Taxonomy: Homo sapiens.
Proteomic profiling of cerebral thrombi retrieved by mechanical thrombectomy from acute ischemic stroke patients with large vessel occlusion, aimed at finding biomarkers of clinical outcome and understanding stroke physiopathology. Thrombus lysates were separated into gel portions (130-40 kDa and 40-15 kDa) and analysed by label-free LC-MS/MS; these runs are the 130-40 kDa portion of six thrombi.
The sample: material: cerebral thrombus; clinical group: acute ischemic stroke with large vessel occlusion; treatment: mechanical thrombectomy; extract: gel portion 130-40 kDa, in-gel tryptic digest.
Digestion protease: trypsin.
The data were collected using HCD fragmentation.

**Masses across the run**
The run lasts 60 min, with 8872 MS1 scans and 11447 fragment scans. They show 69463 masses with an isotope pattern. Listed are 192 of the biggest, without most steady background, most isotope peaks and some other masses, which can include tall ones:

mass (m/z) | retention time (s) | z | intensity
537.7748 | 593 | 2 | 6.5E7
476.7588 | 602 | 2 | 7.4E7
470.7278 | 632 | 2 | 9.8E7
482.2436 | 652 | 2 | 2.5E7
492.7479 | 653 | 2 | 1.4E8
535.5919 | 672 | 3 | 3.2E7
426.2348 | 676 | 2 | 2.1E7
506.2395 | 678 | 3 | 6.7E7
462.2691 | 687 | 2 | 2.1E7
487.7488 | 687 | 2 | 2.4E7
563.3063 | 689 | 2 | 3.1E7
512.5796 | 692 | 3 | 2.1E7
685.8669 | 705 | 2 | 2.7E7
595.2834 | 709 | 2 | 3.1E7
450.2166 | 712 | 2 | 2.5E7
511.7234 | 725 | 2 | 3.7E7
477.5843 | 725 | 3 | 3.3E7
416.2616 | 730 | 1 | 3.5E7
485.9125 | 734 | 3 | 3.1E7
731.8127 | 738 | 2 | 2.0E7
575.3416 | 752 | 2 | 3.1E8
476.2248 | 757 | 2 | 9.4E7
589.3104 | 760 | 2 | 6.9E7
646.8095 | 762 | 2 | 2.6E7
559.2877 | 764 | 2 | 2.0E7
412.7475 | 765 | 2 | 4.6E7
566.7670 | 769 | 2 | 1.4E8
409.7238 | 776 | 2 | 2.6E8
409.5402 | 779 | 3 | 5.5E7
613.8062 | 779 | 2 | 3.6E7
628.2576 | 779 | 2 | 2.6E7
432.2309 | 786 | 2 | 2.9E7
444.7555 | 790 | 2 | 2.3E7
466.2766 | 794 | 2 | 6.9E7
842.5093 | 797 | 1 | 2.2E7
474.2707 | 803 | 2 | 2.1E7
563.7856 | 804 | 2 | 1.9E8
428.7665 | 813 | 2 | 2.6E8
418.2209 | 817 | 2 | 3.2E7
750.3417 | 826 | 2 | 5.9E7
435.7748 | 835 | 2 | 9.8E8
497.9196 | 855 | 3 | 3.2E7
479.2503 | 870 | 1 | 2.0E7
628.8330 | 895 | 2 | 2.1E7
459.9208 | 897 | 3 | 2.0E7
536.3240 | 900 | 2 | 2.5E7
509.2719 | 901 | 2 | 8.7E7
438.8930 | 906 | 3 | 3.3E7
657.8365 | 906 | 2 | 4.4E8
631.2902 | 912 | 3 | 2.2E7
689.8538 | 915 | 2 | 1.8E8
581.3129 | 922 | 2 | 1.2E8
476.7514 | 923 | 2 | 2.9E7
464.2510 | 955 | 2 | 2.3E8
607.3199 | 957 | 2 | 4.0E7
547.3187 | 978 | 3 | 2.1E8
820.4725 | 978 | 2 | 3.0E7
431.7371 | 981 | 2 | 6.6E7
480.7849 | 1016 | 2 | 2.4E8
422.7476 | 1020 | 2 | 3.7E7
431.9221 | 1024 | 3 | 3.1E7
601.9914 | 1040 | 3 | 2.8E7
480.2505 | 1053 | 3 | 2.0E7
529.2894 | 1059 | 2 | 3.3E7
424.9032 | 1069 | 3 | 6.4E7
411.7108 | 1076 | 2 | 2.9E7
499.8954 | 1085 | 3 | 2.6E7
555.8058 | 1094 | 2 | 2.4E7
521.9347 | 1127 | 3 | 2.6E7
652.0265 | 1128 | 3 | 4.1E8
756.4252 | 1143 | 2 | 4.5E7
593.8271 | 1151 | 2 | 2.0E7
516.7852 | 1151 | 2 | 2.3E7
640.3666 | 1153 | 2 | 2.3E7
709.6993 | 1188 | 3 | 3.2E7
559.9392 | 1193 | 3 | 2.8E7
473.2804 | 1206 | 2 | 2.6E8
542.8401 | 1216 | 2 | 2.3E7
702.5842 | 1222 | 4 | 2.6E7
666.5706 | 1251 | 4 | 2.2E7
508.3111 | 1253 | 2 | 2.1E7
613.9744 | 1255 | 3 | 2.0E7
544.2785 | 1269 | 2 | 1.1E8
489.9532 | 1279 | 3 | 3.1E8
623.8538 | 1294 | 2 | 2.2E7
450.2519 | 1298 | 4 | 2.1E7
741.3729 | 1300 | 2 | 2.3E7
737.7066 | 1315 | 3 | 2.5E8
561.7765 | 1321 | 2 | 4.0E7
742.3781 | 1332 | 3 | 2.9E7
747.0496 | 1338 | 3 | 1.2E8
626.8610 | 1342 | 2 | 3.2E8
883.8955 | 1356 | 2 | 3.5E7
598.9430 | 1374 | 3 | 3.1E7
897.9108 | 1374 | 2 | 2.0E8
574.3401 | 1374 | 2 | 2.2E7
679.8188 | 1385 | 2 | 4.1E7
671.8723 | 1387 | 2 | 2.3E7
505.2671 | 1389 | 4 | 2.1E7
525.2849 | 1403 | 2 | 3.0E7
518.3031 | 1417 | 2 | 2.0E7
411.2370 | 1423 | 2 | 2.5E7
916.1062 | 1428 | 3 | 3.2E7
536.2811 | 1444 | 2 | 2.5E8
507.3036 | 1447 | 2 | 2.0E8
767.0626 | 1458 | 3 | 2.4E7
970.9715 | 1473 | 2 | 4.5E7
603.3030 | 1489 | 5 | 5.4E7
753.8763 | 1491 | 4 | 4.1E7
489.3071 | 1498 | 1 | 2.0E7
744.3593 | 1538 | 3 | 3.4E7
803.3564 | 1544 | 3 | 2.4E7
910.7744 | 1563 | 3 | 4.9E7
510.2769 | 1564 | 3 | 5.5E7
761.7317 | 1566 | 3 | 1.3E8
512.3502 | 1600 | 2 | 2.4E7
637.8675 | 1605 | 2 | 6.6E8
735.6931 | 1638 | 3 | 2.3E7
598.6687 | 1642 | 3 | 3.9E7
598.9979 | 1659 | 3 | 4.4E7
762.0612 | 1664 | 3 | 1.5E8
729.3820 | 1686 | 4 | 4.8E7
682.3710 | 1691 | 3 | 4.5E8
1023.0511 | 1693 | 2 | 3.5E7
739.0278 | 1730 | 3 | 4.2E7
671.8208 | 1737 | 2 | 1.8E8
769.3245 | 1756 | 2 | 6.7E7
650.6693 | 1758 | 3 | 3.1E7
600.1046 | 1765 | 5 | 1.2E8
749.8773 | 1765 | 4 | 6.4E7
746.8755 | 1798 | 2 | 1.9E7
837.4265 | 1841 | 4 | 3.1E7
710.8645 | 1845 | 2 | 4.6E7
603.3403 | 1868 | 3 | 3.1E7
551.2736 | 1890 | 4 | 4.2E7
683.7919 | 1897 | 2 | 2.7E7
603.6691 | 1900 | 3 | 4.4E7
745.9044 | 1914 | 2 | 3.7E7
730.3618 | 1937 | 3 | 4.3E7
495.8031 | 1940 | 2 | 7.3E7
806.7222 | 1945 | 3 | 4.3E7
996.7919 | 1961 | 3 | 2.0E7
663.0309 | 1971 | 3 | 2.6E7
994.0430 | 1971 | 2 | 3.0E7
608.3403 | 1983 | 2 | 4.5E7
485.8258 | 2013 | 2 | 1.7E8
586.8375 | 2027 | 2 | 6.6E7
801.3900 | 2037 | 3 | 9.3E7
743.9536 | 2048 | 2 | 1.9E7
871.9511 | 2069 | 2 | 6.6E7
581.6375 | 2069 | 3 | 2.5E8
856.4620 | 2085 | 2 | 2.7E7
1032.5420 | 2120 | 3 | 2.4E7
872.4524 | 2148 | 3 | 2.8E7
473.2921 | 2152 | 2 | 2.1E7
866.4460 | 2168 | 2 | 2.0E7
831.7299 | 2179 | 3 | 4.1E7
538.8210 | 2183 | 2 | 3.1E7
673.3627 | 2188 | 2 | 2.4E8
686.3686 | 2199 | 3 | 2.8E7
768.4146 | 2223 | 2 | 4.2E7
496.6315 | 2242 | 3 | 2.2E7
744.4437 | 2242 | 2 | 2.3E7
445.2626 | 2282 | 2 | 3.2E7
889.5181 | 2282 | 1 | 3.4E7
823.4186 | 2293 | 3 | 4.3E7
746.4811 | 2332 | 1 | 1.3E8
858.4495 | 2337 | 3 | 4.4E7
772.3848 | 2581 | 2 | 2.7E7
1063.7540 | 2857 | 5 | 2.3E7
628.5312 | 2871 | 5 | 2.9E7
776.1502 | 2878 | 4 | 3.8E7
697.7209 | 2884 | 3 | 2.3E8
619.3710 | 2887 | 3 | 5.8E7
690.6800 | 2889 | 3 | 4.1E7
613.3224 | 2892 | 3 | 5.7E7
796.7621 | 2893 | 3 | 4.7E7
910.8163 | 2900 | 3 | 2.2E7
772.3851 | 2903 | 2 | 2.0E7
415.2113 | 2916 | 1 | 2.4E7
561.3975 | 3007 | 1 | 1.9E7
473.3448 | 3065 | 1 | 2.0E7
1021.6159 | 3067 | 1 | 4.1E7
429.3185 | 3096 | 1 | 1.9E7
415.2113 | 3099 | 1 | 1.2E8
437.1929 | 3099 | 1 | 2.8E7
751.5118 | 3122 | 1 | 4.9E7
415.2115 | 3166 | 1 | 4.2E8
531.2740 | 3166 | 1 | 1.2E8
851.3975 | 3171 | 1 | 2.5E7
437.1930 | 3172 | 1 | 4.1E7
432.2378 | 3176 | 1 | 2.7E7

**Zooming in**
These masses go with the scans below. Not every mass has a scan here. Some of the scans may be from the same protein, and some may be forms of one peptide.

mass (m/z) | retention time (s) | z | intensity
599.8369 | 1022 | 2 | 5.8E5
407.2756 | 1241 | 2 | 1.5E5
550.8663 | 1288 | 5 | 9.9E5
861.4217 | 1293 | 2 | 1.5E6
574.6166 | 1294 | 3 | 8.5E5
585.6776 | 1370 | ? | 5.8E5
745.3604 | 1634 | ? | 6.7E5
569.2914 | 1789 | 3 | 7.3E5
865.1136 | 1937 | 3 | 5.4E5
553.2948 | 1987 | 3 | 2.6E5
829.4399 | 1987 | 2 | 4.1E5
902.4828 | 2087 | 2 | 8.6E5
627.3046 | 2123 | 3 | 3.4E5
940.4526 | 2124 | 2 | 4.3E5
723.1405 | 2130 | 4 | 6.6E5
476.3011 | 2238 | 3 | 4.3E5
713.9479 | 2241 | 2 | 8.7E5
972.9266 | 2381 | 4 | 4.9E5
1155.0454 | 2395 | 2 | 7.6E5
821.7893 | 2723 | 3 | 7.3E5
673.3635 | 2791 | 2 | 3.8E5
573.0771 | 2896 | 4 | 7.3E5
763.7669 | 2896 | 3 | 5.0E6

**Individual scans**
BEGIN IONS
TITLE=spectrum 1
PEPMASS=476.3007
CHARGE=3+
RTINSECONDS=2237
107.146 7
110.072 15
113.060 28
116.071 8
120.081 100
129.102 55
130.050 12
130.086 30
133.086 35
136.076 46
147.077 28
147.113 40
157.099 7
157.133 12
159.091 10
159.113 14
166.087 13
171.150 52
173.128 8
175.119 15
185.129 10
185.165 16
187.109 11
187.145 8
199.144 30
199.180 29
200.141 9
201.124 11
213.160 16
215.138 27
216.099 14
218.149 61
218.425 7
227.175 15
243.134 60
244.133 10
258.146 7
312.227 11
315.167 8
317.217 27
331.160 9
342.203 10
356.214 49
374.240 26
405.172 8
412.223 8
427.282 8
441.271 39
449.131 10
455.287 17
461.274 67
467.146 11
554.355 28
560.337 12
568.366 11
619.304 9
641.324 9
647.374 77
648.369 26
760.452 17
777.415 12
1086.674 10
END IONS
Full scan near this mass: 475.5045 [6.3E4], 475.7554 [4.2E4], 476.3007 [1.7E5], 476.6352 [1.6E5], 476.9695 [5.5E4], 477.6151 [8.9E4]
Rank 1: VVIELLLSVSGVAK
Confidence: 99%
Source protein: Integrin alpha-6 (ITGA6, P23229)
Fragment ions:
y1-H2O	129.102
y1-NH3	130.086
y1	147.113
y3^2+	159.113
a2	171.150
b2	199.144
y2-H2O	200.141
y2-NH3	201.124
y2	218.149
b3	312.227
SGVA internal	315.167
y3	317.217
SVSG internal	331.160
VIE internal	342.203
y4	374.240
b4	441.271
VIEL internal	455.287
y5	461.274
b5	554.355
y6	560.337
y7	647.374
y8	760.452

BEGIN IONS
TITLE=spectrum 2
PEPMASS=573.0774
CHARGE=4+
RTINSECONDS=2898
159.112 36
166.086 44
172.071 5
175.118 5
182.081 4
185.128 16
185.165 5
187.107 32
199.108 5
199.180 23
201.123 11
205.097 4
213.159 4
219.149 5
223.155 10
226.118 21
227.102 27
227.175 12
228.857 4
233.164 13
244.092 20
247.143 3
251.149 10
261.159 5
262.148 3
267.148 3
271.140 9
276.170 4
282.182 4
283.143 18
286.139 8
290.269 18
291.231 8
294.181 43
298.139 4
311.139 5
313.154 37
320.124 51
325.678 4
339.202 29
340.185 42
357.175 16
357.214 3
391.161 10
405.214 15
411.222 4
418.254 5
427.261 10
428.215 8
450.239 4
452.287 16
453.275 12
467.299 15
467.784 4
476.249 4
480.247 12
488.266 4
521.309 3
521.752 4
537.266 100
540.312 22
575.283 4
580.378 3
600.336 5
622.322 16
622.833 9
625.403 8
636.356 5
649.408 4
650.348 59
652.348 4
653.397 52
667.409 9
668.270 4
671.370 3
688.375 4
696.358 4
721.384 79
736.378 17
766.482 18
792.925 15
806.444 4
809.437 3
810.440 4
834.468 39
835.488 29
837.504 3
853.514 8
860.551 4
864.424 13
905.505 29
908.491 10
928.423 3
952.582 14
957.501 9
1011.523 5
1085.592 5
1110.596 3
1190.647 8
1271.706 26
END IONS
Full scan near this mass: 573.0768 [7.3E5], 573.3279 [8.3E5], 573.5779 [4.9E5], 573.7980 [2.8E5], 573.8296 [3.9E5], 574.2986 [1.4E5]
Rank 1: SVKPQILSVFGDIALAIGGEFK
Confidence: 99%
Source protein: Importin subunit beta-1 (KPNB1, Q14974)
Fragment ions:
a2	159.112
IA internal	185.128
b2	187.107
IL-CO internal	199.180
LS internal	201.123
FG internal	205.097
VF-CO internal	219.149
PQ internal	226.118
IL internal	227.175
GGE internal	244.092
VF internal	247.143
b5-NH3^2+	262.148
y2-H2O	276.170
GDI internal	286.139
y2	294.181
FGD internal	320.124
y6^2+	325.678
PQI internal	339.202
GDIA internal	357.175
GGEF internal	391.161
y3-H2O	405.214
b8-H2O^2+	418.254
b8^2+	427.261
PQIL internal	452.287
KPQI internal	467.299
b9-H2O^2+	467.784
y4	480.247
y5	537.266
b5	540.312
a6	625.403
b12^2+	636.356
y6	650.348
b6	653.397
y7	721.384
b7	766.482
y16-NH3^2+	810.440
y8	834.468
b8-H2O	835.488
b8	853.514
y9	905.505
b9	952.582
y12	1190.647
b12	1271.706

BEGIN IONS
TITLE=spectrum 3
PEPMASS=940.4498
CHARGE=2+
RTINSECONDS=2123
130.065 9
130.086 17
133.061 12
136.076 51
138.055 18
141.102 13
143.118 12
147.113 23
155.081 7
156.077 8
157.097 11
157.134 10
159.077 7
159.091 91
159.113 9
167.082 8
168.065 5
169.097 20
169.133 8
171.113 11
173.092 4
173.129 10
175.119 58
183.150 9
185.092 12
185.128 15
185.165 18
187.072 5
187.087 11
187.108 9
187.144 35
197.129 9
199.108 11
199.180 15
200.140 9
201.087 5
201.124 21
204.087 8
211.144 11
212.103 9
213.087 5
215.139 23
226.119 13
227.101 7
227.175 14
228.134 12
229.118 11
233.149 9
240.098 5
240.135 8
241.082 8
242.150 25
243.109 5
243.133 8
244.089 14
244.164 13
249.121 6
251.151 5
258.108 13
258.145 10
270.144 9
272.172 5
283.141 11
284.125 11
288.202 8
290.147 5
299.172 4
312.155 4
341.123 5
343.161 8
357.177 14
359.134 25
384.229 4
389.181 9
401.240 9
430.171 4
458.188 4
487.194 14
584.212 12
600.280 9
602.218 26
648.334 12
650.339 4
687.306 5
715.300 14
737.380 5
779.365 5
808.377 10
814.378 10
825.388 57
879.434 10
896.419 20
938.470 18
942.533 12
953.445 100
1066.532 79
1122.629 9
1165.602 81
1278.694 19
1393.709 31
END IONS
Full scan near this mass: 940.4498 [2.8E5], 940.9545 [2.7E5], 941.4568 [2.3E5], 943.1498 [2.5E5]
Rank 1: DGWQDIVIGAPQYFDR
Confidence: 99%
Source protein: Integrin alpha-6 (ITGA6, P23229)
Fragment ions:
imm. Y	136.076
AP-CO internal	141.102
IG-CO internal	143.118
imm. W	159.091
AP internal	169.097
IG internal	171.113
y1	175.119
DI-CO internal	201.124
PQ internal	226.119
DI internal	229.118
IGA internal	242.150
y2	290.147
b3-H2O	341.123
QDI internal	357.177
b3	359.134
PQY internal	389.181
WQD internal	430.171
b4	487.194
b5-H2O	584.212
y4	600.280
b5	602.218
a6	687.306
b6	715.300
y6-NH3	808.377
b7	814.378
y6	825.388
y7	896.419
y8	953.445
y9	1066.532
y10	1165.602
y11	1278.694
y12	1393.709

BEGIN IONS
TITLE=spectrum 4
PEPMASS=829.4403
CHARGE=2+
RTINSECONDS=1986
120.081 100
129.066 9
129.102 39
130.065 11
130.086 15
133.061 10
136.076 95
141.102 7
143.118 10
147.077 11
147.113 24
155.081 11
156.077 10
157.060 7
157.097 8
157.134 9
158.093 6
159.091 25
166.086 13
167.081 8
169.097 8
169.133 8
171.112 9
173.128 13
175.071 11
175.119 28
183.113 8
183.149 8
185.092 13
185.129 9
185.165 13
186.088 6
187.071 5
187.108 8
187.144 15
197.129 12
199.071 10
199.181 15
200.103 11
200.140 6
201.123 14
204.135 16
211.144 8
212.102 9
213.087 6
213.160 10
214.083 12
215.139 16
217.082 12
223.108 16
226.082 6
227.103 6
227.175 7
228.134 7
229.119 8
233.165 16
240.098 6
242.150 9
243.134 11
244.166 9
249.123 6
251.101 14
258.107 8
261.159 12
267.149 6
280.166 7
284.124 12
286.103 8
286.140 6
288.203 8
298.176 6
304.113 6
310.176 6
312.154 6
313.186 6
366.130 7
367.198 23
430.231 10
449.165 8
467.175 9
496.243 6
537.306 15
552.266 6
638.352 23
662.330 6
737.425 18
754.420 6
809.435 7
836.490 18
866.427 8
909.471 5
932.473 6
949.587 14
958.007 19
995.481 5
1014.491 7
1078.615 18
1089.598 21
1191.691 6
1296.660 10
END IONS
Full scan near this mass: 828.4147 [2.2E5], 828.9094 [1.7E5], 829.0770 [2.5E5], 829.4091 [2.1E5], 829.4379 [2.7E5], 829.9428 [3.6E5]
Rank 1: YSDTLELVVTGLYGK
Confidence: 99%
Source protein: Immunoglobulin alpha Fc receptor (FCAR, P24071)
Fragment ions:
y1-H2O	129.102
y1-NH3	130.086
imm. Y	136.076
y1	147.113
y2-NH3	187.108
y2	204.135
a2	223.108
b2	251.101
SDT-H2O internal	286.103
SDT internal	304.113
b3	366.130
y3	367.198
b4-H2O	449.165
b4	467.175
y5	537.306
y6	638.352
y7	737.425
y8	836.490
y9	949.587
y10	1078.615
y11	1191.691

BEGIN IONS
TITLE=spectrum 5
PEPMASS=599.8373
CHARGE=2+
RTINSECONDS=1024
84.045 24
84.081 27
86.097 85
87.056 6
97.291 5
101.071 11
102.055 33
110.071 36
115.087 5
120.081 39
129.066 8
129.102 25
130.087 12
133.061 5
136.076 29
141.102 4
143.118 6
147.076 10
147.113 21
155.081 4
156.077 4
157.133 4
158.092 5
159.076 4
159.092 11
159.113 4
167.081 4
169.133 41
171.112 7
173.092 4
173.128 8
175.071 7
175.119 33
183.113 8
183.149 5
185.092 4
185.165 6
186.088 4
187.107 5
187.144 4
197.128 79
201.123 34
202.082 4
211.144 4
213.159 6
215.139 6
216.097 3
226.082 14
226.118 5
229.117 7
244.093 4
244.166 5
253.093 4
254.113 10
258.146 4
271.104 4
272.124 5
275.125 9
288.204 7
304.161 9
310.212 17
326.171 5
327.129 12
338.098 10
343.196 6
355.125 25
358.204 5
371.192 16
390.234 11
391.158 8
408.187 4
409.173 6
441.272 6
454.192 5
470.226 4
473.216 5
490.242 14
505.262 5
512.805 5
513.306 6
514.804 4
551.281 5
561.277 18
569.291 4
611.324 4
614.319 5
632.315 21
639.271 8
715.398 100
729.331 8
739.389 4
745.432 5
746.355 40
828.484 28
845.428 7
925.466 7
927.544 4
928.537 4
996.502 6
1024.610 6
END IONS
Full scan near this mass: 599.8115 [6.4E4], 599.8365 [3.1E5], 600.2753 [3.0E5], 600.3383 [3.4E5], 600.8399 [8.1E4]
Rank 1: SSPVIPLDGSVK
Confidence: 99%
Source protein: Immunoglobulin alpha Fc receptor (FCAR, P24071)
Fragment ions:
imm. K-NH3	84.081
imm. L/I	86.097
y1-H2O	129.102
y1-NH3	130.087
a2	147.076
y1	147.113
b2	175.071
b3-H2O	254.113
b3	272.124
PVI internal	310.212
PLD internal	326.171
a4	343.196
y7^2+	358.204
b4	371.192
y4	390.234
PLDGS internal	470.226
y5	505.262
y10^2+	512.805
y10^2+ isotope	513.306
PLDGSV internal	569.291
y7	715.398
y8	828.484
y9	927.544
y10	1024.610

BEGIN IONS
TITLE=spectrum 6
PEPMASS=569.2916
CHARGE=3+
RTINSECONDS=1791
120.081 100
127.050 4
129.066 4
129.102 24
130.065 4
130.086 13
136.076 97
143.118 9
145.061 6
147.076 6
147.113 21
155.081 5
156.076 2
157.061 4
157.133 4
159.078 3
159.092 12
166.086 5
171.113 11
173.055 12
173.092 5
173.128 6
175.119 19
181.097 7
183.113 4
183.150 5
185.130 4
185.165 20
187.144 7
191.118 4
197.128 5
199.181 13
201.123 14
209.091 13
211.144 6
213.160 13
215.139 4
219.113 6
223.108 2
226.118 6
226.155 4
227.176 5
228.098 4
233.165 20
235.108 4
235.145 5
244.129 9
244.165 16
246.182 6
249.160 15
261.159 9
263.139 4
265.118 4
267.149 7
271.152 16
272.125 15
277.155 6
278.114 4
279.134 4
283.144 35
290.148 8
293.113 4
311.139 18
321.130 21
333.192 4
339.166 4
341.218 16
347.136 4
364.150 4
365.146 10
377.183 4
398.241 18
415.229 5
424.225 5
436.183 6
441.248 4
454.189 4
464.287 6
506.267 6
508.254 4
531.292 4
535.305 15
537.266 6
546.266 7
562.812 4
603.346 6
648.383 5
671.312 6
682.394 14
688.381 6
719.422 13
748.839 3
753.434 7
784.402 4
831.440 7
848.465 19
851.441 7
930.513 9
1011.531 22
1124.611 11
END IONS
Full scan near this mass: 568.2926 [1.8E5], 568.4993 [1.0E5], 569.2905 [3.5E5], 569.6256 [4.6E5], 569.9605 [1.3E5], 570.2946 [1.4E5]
Rank 1: DGVYFLYEALHGPPK
Confidence: 99%
Source protein: Adenylosuccinate synthetase isozyme 2 (ADSS2, P30520)
Fragment ions:
imm. F	120.081
y1-H2O	129.102
y1-NH3	130.086
imm. Y	136.076
a2	145.061
y1	147.113
GP internal	155.081
AL-CO internal	157.133
y3^2+	171.113
b2	173.055
AL internal	185.130
y2-H2O	226.155
FL-CO internal	233.165
VY-CO internal	235.145
a3	244.129
y2	244.165
LY-CO internal	249.160
FL internal	261.159
VY internal	263.139
YE-CO internal	265.118
b3	272.125
LY internal	277.155
YF-CO internal	283.144
YE internal	293.113
YF internal	311.139
y3	341.218
YEA internal	364.150
y4	398.241
YFL internal	424.225
y9^2+	506.267
y5	535.305
y10^2+	562.812
y6	648.383
y7	719.422
y8-NH3	831.440
y8	848.465
y9	1011.531
y10	1124.611

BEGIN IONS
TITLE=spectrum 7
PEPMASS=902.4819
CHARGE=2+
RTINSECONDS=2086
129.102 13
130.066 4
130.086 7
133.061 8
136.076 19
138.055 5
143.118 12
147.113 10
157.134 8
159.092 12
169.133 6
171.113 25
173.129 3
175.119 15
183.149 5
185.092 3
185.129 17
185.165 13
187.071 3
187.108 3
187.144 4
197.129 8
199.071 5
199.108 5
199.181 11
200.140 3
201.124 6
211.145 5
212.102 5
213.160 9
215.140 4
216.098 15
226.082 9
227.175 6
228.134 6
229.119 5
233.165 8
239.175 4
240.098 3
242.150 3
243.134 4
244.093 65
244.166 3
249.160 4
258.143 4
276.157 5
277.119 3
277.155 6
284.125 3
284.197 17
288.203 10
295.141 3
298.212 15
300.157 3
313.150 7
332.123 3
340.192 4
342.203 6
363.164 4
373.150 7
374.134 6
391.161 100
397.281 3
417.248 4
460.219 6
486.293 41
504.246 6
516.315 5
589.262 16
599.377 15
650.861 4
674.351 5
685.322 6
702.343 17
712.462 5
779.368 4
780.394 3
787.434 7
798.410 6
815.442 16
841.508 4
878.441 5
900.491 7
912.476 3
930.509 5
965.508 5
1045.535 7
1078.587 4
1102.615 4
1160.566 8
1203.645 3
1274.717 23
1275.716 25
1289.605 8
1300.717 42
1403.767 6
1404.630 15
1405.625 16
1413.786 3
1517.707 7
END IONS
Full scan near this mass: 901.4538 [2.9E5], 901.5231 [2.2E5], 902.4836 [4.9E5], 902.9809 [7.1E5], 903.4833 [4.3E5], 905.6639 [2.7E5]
Rank 1: NEFIPTNFEILPLEK
Confidence: 99%
Source protein: Insulin-degrading enzyme (IDE, P14735)
Fragment ions:
y1-H2O	129.102
y1-NH3	130.086
y1	147.113
a2	216.098
b2-H2O	226.082
b2	244.093
y2-H2O	258.143
y2	276.157
PTN-H2O internal	295.141
PTN internal	313.150
a3	363.164
b3-H2O	373.150
b3-NH3	374.134
b3	391.161
PTNF internal	460.219
y4	486.293
b4	504.246
PTNFE internal	589.262
y5	599.377
y11^2+	650.861
a6	674.351
b6-NH3	685.322
b6	702.343
y6	712.462
y7	841.508
y9	1102.615
y11	1300.717
Probable co-eluting peptide: AVLLDEDDDLWVELR/2 at m/z 900.95, with b2 171.113, y1 175.119, b3 284.197, y2 288.203, b4 397.281, y3 417.248, y4 516.315, y7 930.509, y8 1045.535, y9 1160.566, y10 1289.605, y11 1404.630, y12 1517.707

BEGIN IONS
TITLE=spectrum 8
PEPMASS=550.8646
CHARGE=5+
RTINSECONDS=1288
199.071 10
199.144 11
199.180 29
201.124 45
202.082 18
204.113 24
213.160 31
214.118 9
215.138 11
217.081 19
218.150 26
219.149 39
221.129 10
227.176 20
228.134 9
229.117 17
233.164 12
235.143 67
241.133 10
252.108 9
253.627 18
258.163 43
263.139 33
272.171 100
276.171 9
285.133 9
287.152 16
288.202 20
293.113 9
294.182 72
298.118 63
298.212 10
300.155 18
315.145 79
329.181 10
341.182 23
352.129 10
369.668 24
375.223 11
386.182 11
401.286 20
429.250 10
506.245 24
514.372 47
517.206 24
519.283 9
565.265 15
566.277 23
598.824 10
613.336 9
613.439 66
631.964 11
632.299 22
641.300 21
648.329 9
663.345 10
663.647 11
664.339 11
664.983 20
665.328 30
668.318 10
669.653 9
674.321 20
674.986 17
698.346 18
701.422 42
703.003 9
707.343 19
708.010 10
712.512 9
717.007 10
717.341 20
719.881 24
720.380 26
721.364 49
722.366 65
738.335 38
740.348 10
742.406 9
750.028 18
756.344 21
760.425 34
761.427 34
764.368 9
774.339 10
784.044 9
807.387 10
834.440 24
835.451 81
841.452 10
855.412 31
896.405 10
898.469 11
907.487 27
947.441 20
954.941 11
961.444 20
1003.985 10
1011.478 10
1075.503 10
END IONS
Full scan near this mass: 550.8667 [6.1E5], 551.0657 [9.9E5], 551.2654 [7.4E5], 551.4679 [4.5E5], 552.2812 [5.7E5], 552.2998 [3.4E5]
Rank 1: unidentified

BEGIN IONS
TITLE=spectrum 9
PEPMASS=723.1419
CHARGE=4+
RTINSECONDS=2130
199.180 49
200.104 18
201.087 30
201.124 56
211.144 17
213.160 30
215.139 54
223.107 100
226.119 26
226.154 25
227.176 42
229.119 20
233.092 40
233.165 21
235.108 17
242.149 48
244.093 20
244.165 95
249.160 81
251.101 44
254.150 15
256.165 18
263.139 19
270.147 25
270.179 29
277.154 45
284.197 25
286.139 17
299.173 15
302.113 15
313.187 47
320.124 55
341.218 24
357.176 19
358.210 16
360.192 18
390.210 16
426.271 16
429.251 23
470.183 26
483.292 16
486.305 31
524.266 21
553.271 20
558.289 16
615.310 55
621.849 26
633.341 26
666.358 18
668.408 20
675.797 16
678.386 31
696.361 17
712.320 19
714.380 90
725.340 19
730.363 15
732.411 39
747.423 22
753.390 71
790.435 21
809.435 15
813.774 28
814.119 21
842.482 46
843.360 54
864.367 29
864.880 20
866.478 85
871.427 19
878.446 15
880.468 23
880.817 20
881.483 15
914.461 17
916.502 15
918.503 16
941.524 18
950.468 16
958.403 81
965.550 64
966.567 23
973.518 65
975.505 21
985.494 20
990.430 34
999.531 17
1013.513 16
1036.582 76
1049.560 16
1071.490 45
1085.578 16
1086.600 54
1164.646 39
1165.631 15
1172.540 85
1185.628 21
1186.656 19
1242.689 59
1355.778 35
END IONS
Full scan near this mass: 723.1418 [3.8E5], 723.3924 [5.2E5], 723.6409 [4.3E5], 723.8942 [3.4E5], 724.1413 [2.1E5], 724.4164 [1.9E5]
Rank 1: YSSLAEAASKADGLAVIGVLMKVGEANPK
Confidence: 99%
Source protein: Carbonic anhydrase 1 (CA1, P00915)
Fragment ions:
a2	223.107
y2-H2O	226.154
b2-H2O	233.092
GLA internal	242.149
ADG internal	244.093
y2	244.165
b2	251.101
VIG internal	270.179
LAV internal	284.197
DGL internal	286.139
b3-H2O	320.124
GLAV internal	341.218
ADGL internal	357.176
y3	358.210
y4	429.251
y5	558.289
y6	615.310
y12^2+	621.849
y13^2+	678.386
y7-H2O	696.361
y7	714.380
y25^3+	813.774
y8	842.482
y19^2+	941.524
y9	973.518
y10	1086.600
y12	1242.689
y13	1355.778

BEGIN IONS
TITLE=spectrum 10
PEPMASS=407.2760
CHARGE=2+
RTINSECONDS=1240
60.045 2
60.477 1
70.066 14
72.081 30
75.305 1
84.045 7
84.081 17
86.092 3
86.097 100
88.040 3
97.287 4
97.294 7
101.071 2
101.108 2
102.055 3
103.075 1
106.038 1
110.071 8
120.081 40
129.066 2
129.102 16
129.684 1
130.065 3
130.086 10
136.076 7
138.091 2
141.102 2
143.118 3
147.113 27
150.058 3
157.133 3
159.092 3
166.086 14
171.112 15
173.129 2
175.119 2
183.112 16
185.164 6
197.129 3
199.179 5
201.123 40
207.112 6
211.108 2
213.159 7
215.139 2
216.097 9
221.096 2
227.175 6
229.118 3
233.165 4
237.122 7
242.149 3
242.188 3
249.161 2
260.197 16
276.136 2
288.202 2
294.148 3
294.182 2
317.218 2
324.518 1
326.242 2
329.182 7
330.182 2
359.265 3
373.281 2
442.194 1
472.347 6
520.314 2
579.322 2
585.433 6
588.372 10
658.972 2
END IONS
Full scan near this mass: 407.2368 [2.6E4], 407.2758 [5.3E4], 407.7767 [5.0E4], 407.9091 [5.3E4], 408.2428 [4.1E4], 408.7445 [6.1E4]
Rank 1: EVLLVLK
Confidence: 70%
Fragment ions:
imm. V	72.081
imm. E-H2O	84.045
imm. K-NH3	84.081
imm. L/I	86.097
imm. K	101.108
a1	102.055
y1-H2O	129.102
y1-NH3	130.086
y1	147.113
VL-CO internal	185.164
LL-CO internal	199.179
a2	201.123
b2-H2O	211.108
VL internal	213.159
LL internal	227.175
b2	229.118
y2-H2O	242.188
y2	260.197
VLL internal	326.242
y3	359.265
y4	472.347
y5	585.433

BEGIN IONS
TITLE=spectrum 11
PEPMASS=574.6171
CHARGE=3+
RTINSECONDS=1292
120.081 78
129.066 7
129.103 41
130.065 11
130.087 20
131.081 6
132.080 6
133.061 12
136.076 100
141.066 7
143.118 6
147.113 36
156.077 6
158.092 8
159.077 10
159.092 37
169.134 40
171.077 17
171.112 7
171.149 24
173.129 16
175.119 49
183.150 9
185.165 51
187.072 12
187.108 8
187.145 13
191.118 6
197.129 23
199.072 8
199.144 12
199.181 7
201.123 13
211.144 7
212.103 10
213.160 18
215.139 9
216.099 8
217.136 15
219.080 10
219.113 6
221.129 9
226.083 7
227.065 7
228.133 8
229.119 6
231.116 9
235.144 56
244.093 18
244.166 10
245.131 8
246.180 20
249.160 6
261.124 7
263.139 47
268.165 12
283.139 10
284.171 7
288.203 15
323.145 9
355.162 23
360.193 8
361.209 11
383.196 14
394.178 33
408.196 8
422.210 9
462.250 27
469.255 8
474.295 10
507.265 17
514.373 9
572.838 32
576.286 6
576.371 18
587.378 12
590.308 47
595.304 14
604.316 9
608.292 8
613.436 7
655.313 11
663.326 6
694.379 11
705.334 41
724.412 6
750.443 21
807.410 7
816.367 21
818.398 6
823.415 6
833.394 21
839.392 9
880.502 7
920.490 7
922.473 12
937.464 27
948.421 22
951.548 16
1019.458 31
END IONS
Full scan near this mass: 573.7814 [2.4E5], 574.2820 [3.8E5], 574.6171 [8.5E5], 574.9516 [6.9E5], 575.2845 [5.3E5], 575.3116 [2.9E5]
Rank 1: YVMLPVADQDQC(+71.04)IR
Confidence: 99%
Source protein: Haptoglobin (HP, P00738)
Fragment ions:
imm. Y	136.076
y1-NH3	158.092
y1	175.119
a2	235.144
b2-H2O	245.131
b2	263.139
PVA internal	268.165
y2	288.203
b3	394.178
y6-H2O^2+	408.196
y3	462.250
b4	507.265
y4	590.308
b5	604.316
y10^2+	608.292
y5	705.334
y6-NH3	816.367
y6	833.394
y7	948.421
y8	1019.458

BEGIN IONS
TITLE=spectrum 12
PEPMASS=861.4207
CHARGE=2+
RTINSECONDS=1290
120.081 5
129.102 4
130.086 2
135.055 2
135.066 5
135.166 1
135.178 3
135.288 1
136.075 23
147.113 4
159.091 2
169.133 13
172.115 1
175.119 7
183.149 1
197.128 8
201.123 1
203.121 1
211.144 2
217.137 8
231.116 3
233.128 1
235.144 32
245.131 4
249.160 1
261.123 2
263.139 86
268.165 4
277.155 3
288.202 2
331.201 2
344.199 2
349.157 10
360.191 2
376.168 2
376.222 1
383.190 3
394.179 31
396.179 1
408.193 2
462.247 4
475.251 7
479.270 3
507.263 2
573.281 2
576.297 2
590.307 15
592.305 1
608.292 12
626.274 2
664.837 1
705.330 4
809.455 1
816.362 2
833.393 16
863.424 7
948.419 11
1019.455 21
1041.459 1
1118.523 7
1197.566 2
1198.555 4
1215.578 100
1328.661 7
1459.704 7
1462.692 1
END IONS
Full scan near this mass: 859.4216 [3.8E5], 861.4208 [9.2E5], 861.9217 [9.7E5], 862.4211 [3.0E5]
The same neutral mass as scan 11, at another charge and at about the same time. Shared peaks include scan 11's y2, y3, y4, y5, y6, y7, y8 and y10^2+.
Rank 1: YVMLPVADQDQC(+71.04)IR
Confidence: 99%
Source protein: Haptoglobin (HP, P00738)
Fragment ions:
imm. Y	136.075
PV-CO internal	169.133
y1	175.119
LP-CO internal	183.149
PV internal	197.128
VM-CO internal	203.121
LP internal	211.144
VM internal	231.116
a2	235.144
b2-H2O	245.131
b2	263.139
PVA internal	268.165
y2	288.202
VML internal	344.199
b3-H2O	376.168
PVAD internal	383.190
b3	394.179
y3	462.247
a4	479.270
b4	507.263
y4-NH3	573.281
y4	590.307
y10^2+	608.292
PVADQD internal	626.274
y11^2+	664.837
y5	705.330
y6-NH3	816.362
y6	833.393
y7	948.419
y8	1019.455
y9	1118.523
y10-H2O	1197.566
y10-NH3	1198.555
y10	1215.578
y11	1328.661
y12	1459.704

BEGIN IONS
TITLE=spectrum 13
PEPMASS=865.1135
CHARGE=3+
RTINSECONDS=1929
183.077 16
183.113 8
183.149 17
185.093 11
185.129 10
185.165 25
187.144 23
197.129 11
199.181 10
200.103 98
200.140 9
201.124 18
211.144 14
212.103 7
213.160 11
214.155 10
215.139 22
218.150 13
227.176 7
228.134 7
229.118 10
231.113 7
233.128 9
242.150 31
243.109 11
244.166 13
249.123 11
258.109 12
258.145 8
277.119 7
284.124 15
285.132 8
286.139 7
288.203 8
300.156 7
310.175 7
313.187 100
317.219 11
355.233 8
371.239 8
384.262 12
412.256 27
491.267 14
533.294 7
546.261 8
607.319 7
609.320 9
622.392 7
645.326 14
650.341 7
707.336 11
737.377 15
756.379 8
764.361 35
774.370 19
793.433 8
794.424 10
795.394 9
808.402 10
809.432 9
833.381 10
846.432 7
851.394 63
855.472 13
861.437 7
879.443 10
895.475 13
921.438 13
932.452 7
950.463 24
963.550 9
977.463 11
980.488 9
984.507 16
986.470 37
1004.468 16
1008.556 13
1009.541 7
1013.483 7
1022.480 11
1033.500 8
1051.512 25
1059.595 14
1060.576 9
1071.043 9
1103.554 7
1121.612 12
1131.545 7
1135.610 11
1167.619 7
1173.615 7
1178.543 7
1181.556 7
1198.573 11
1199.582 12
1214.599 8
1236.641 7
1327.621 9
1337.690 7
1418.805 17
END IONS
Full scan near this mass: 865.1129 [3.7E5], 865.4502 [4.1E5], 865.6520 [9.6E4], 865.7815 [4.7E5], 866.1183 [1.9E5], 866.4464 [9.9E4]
Rank 1: AQLVPLPPSTYVEFTVSGTDC(+71.04)VAK
Confidence: 99%
Source protein: Alpha-2-HS-glycoprotein (AHSG, P02765)
Fragment ions:
b2-NH3	183.077
PL-CO internal	183.149
PS internal	185.093
LV-CO internal	185.165
VP internal	197.129
b2	200.103
y2-H2O	200.140
y2-NH3	201.124
PL internal	211.144
LV internal	213.160
QL-CO internal	214.155
y2	218.150
VE internal	229.118
FT-H2O internal	231.113
QL internal	242.150
FT internal	249.123
EF internal	277.119
PST internal	286.139
b3	313.187
y3	317.219
a4	384.262
b4	412.256
y4	491.267
b6	622.392
PPSTYV internal	645.326
y6	707.336
y7	764.361
y8-H2O	833.381
y8	851.394
y9-H2O	932.452
y9	950.463
y18-H2O^2+	977.463
y18^2+	986.470
y10-H2O	1033.500
y10	1051.512
y11-NH3	1181.556
y11	1198.573
y11 isotope	1199.582
y12	1327.621

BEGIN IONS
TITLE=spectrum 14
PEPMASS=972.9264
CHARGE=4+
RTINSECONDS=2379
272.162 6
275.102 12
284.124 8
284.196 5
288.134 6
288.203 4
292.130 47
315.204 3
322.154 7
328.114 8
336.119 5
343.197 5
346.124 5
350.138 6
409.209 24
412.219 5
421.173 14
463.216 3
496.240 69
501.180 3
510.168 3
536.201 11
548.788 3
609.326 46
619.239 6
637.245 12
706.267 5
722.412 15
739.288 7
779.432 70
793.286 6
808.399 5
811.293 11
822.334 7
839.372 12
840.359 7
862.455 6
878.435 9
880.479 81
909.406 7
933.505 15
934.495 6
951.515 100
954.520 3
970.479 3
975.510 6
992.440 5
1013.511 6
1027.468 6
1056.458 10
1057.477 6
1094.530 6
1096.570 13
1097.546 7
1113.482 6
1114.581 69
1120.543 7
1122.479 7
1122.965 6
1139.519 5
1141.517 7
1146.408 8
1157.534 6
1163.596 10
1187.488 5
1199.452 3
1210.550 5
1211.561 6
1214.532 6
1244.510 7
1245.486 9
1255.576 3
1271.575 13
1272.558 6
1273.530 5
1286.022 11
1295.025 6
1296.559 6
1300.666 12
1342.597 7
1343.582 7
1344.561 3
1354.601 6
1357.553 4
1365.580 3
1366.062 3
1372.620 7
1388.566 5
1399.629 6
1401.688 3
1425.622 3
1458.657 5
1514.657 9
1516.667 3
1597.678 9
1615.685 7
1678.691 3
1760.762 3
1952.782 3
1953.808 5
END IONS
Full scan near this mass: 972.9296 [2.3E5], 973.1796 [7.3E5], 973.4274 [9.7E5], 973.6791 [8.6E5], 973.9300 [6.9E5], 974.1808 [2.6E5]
Rank 1: YQEDTC(+71.04)YGDAGSAFAVHDLEEDTWYATGILSFDK
Confidence: 99%
Source protein: Haptoglobin (HP, P00738)
Fragment ions:
TGI internal	272.162
b2-NH3	275.102
GIL internal	284.196
TW internal	288.134
b2	292.130
EDT-H2O internal	328.114
YGD internal	336.119
ATGI internal	343.197
EDT internal	346.124
SFD internal	350.138
y3	409.209
b3	421.173
LSFD internal	463.216
y4	496.240
C(+71.04)YGD internal	510.168
b4	536.201
y10-H2O^2+	548.788
y5	609.326
b5-H2O	619.239
b5	637.245
y6	722.412
y7	779.432
b6-H2O	793.286
b6	811.293
y8	880.479
y9-H2O	933.505
y9-NH3	934.495
y9	951.515
y10-H2O	1096.570
y10-NH3	1097.546
y10	1114.581
b9	1146.408
b22^2+	1244.510
b23-H2O^2+	1286.022
b23^2+	1295.025
y11	1300.666

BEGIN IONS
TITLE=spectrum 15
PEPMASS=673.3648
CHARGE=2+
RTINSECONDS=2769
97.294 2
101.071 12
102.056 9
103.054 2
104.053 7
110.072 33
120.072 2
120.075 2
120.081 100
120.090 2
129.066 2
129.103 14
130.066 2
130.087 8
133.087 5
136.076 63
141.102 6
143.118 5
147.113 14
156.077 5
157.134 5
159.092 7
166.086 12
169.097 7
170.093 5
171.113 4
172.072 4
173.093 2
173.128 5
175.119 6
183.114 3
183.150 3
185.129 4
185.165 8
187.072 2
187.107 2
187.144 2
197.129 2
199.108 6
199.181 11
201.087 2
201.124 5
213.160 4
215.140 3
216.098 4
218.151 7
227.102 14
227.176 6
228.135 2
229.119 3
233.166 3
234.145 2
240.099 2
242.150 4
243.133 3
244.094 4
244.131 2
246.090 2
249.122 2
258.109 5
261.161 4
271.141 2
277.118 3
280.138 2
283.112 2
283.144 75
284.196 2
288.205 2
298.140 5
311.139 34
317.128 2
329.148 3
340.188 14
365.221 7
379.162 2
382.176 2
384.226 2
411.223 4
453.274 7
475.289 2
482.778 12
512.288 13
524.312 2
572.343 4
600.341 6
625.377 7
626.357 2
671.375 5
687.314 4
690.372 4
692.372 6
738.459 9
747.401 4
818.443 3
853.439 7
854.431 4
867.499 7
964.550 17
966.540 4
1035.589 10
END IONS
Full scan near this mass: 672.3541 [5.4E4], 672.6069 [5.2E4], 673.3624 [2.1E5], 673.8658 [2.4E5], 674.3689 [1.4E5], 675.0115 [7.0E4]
Rank 1: no confident match

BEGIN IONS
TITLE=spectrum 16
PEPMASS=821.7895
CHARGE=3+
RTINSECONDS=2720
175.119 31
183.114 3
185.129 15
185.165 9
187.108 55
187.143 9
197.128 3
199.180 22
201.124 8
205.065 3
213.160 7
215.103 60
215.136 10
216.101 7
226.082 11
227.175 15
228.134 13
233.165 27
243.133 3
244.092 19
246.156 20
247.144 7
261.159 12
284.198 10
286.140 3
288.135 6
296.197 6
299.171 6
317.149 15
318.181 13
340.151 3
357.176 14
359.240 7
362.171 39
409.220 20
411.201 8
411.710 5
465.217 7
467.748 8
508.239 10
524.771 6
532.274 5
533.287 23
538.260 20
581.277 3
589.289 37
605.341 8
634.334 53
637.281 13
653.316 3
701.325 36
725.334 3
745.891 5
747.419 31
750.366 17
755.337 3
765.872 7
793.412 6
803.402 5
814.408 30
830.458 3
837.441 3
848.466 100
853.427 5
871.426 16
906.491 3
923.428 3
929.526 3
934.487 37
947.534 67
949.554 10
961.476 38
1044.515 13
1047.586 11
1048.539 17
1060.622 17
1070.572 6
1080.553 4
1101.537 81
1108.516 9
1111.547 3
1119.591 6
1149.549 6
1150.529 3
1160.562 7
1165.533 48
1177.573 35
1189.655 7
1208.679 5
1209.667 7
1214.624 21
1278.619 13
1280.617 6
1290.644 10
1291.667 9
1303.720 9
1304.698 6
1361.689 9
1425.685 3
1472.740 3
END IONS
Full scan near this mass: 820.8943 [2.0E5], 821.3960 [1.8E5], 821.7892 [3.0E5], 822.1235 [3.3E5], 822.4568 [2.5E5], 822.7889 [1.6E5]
Rank 1: not identified

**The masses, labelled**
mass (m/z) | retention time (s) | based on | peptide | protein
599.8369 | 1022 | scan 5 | SSPVIPLDGSVK | FCAR
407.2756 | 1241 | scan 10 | EVLLVLK (uncertain) | -
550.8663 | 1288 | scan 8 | unassigned | -
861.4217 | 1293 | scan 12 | YVMLPVADQDQC(+71.04)IR | HP
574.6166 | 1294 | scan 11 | YVMLPVADQDQC(+71.04)IR | HP
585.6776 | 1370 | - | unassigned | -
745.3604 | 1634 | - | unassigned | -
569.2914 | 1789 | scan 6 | DGVYFLYEALHGPPK | ADSS2
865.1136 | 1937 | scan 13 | AQLVPLPPSTYVEFTVSGTDC(+71.04)VAK | AHSG
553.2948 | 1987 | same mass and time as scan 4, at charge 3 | YSDTLELVVTGLYGK | FCAR
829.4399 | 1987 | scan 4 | YSDTLELVVTGLYGK | FCAR
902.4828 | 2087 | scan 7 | NEFIPTNFEILPLEK | IDE
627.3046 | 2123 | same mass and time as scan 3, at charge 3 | DGWQDIVIGAPQYFDR | ITGA6
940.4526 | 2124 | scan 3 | DGWQDIVIGAPQYFDR | ITGA6
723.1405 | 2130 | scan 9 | YSSLAEAASKADGLAVIGVLMKVGEANPK | CA1
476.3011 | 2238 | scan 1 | VVIELLLSVSGVAK | ITGA6
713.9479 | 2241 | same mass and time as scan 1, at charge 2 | VVIELLLSVSGVAK | ITGA6
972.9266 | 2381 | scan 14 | YQEDTC(+71.04)YGDAGSAFAVHDLEEDTWYATGILSFDK | HP
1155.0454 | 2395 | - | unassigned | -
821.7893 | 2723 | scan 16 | unassigned | -
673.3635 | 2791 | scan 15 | unassigned | -
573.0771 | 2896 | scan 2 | SVKPQILSVFGDIALAIGGEFK | KPNB1
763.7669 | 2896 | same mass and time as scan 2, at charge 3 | SVKPQILSVFGDIALAIGGEFK | KPNB1

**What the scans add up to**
- Scans 1 and 3: 2 peptides of Integrin alpha-6 (ITGA6, P23229). These scans cover residues 367-382 and 830-843 of its 1130 residues.
- Scans 4 and 5: 2 peptides of Immunoglobulin alpha Fc receptor (FCAR, P24071). These scans cover residues 35-46 and 111-125 of its 287 residues.
- Scans 11, 12 and 14: 2 peptides of Haptoglobin (HP, P00738). These scans cover residues 298-311 and 346-379 of its 406 residues.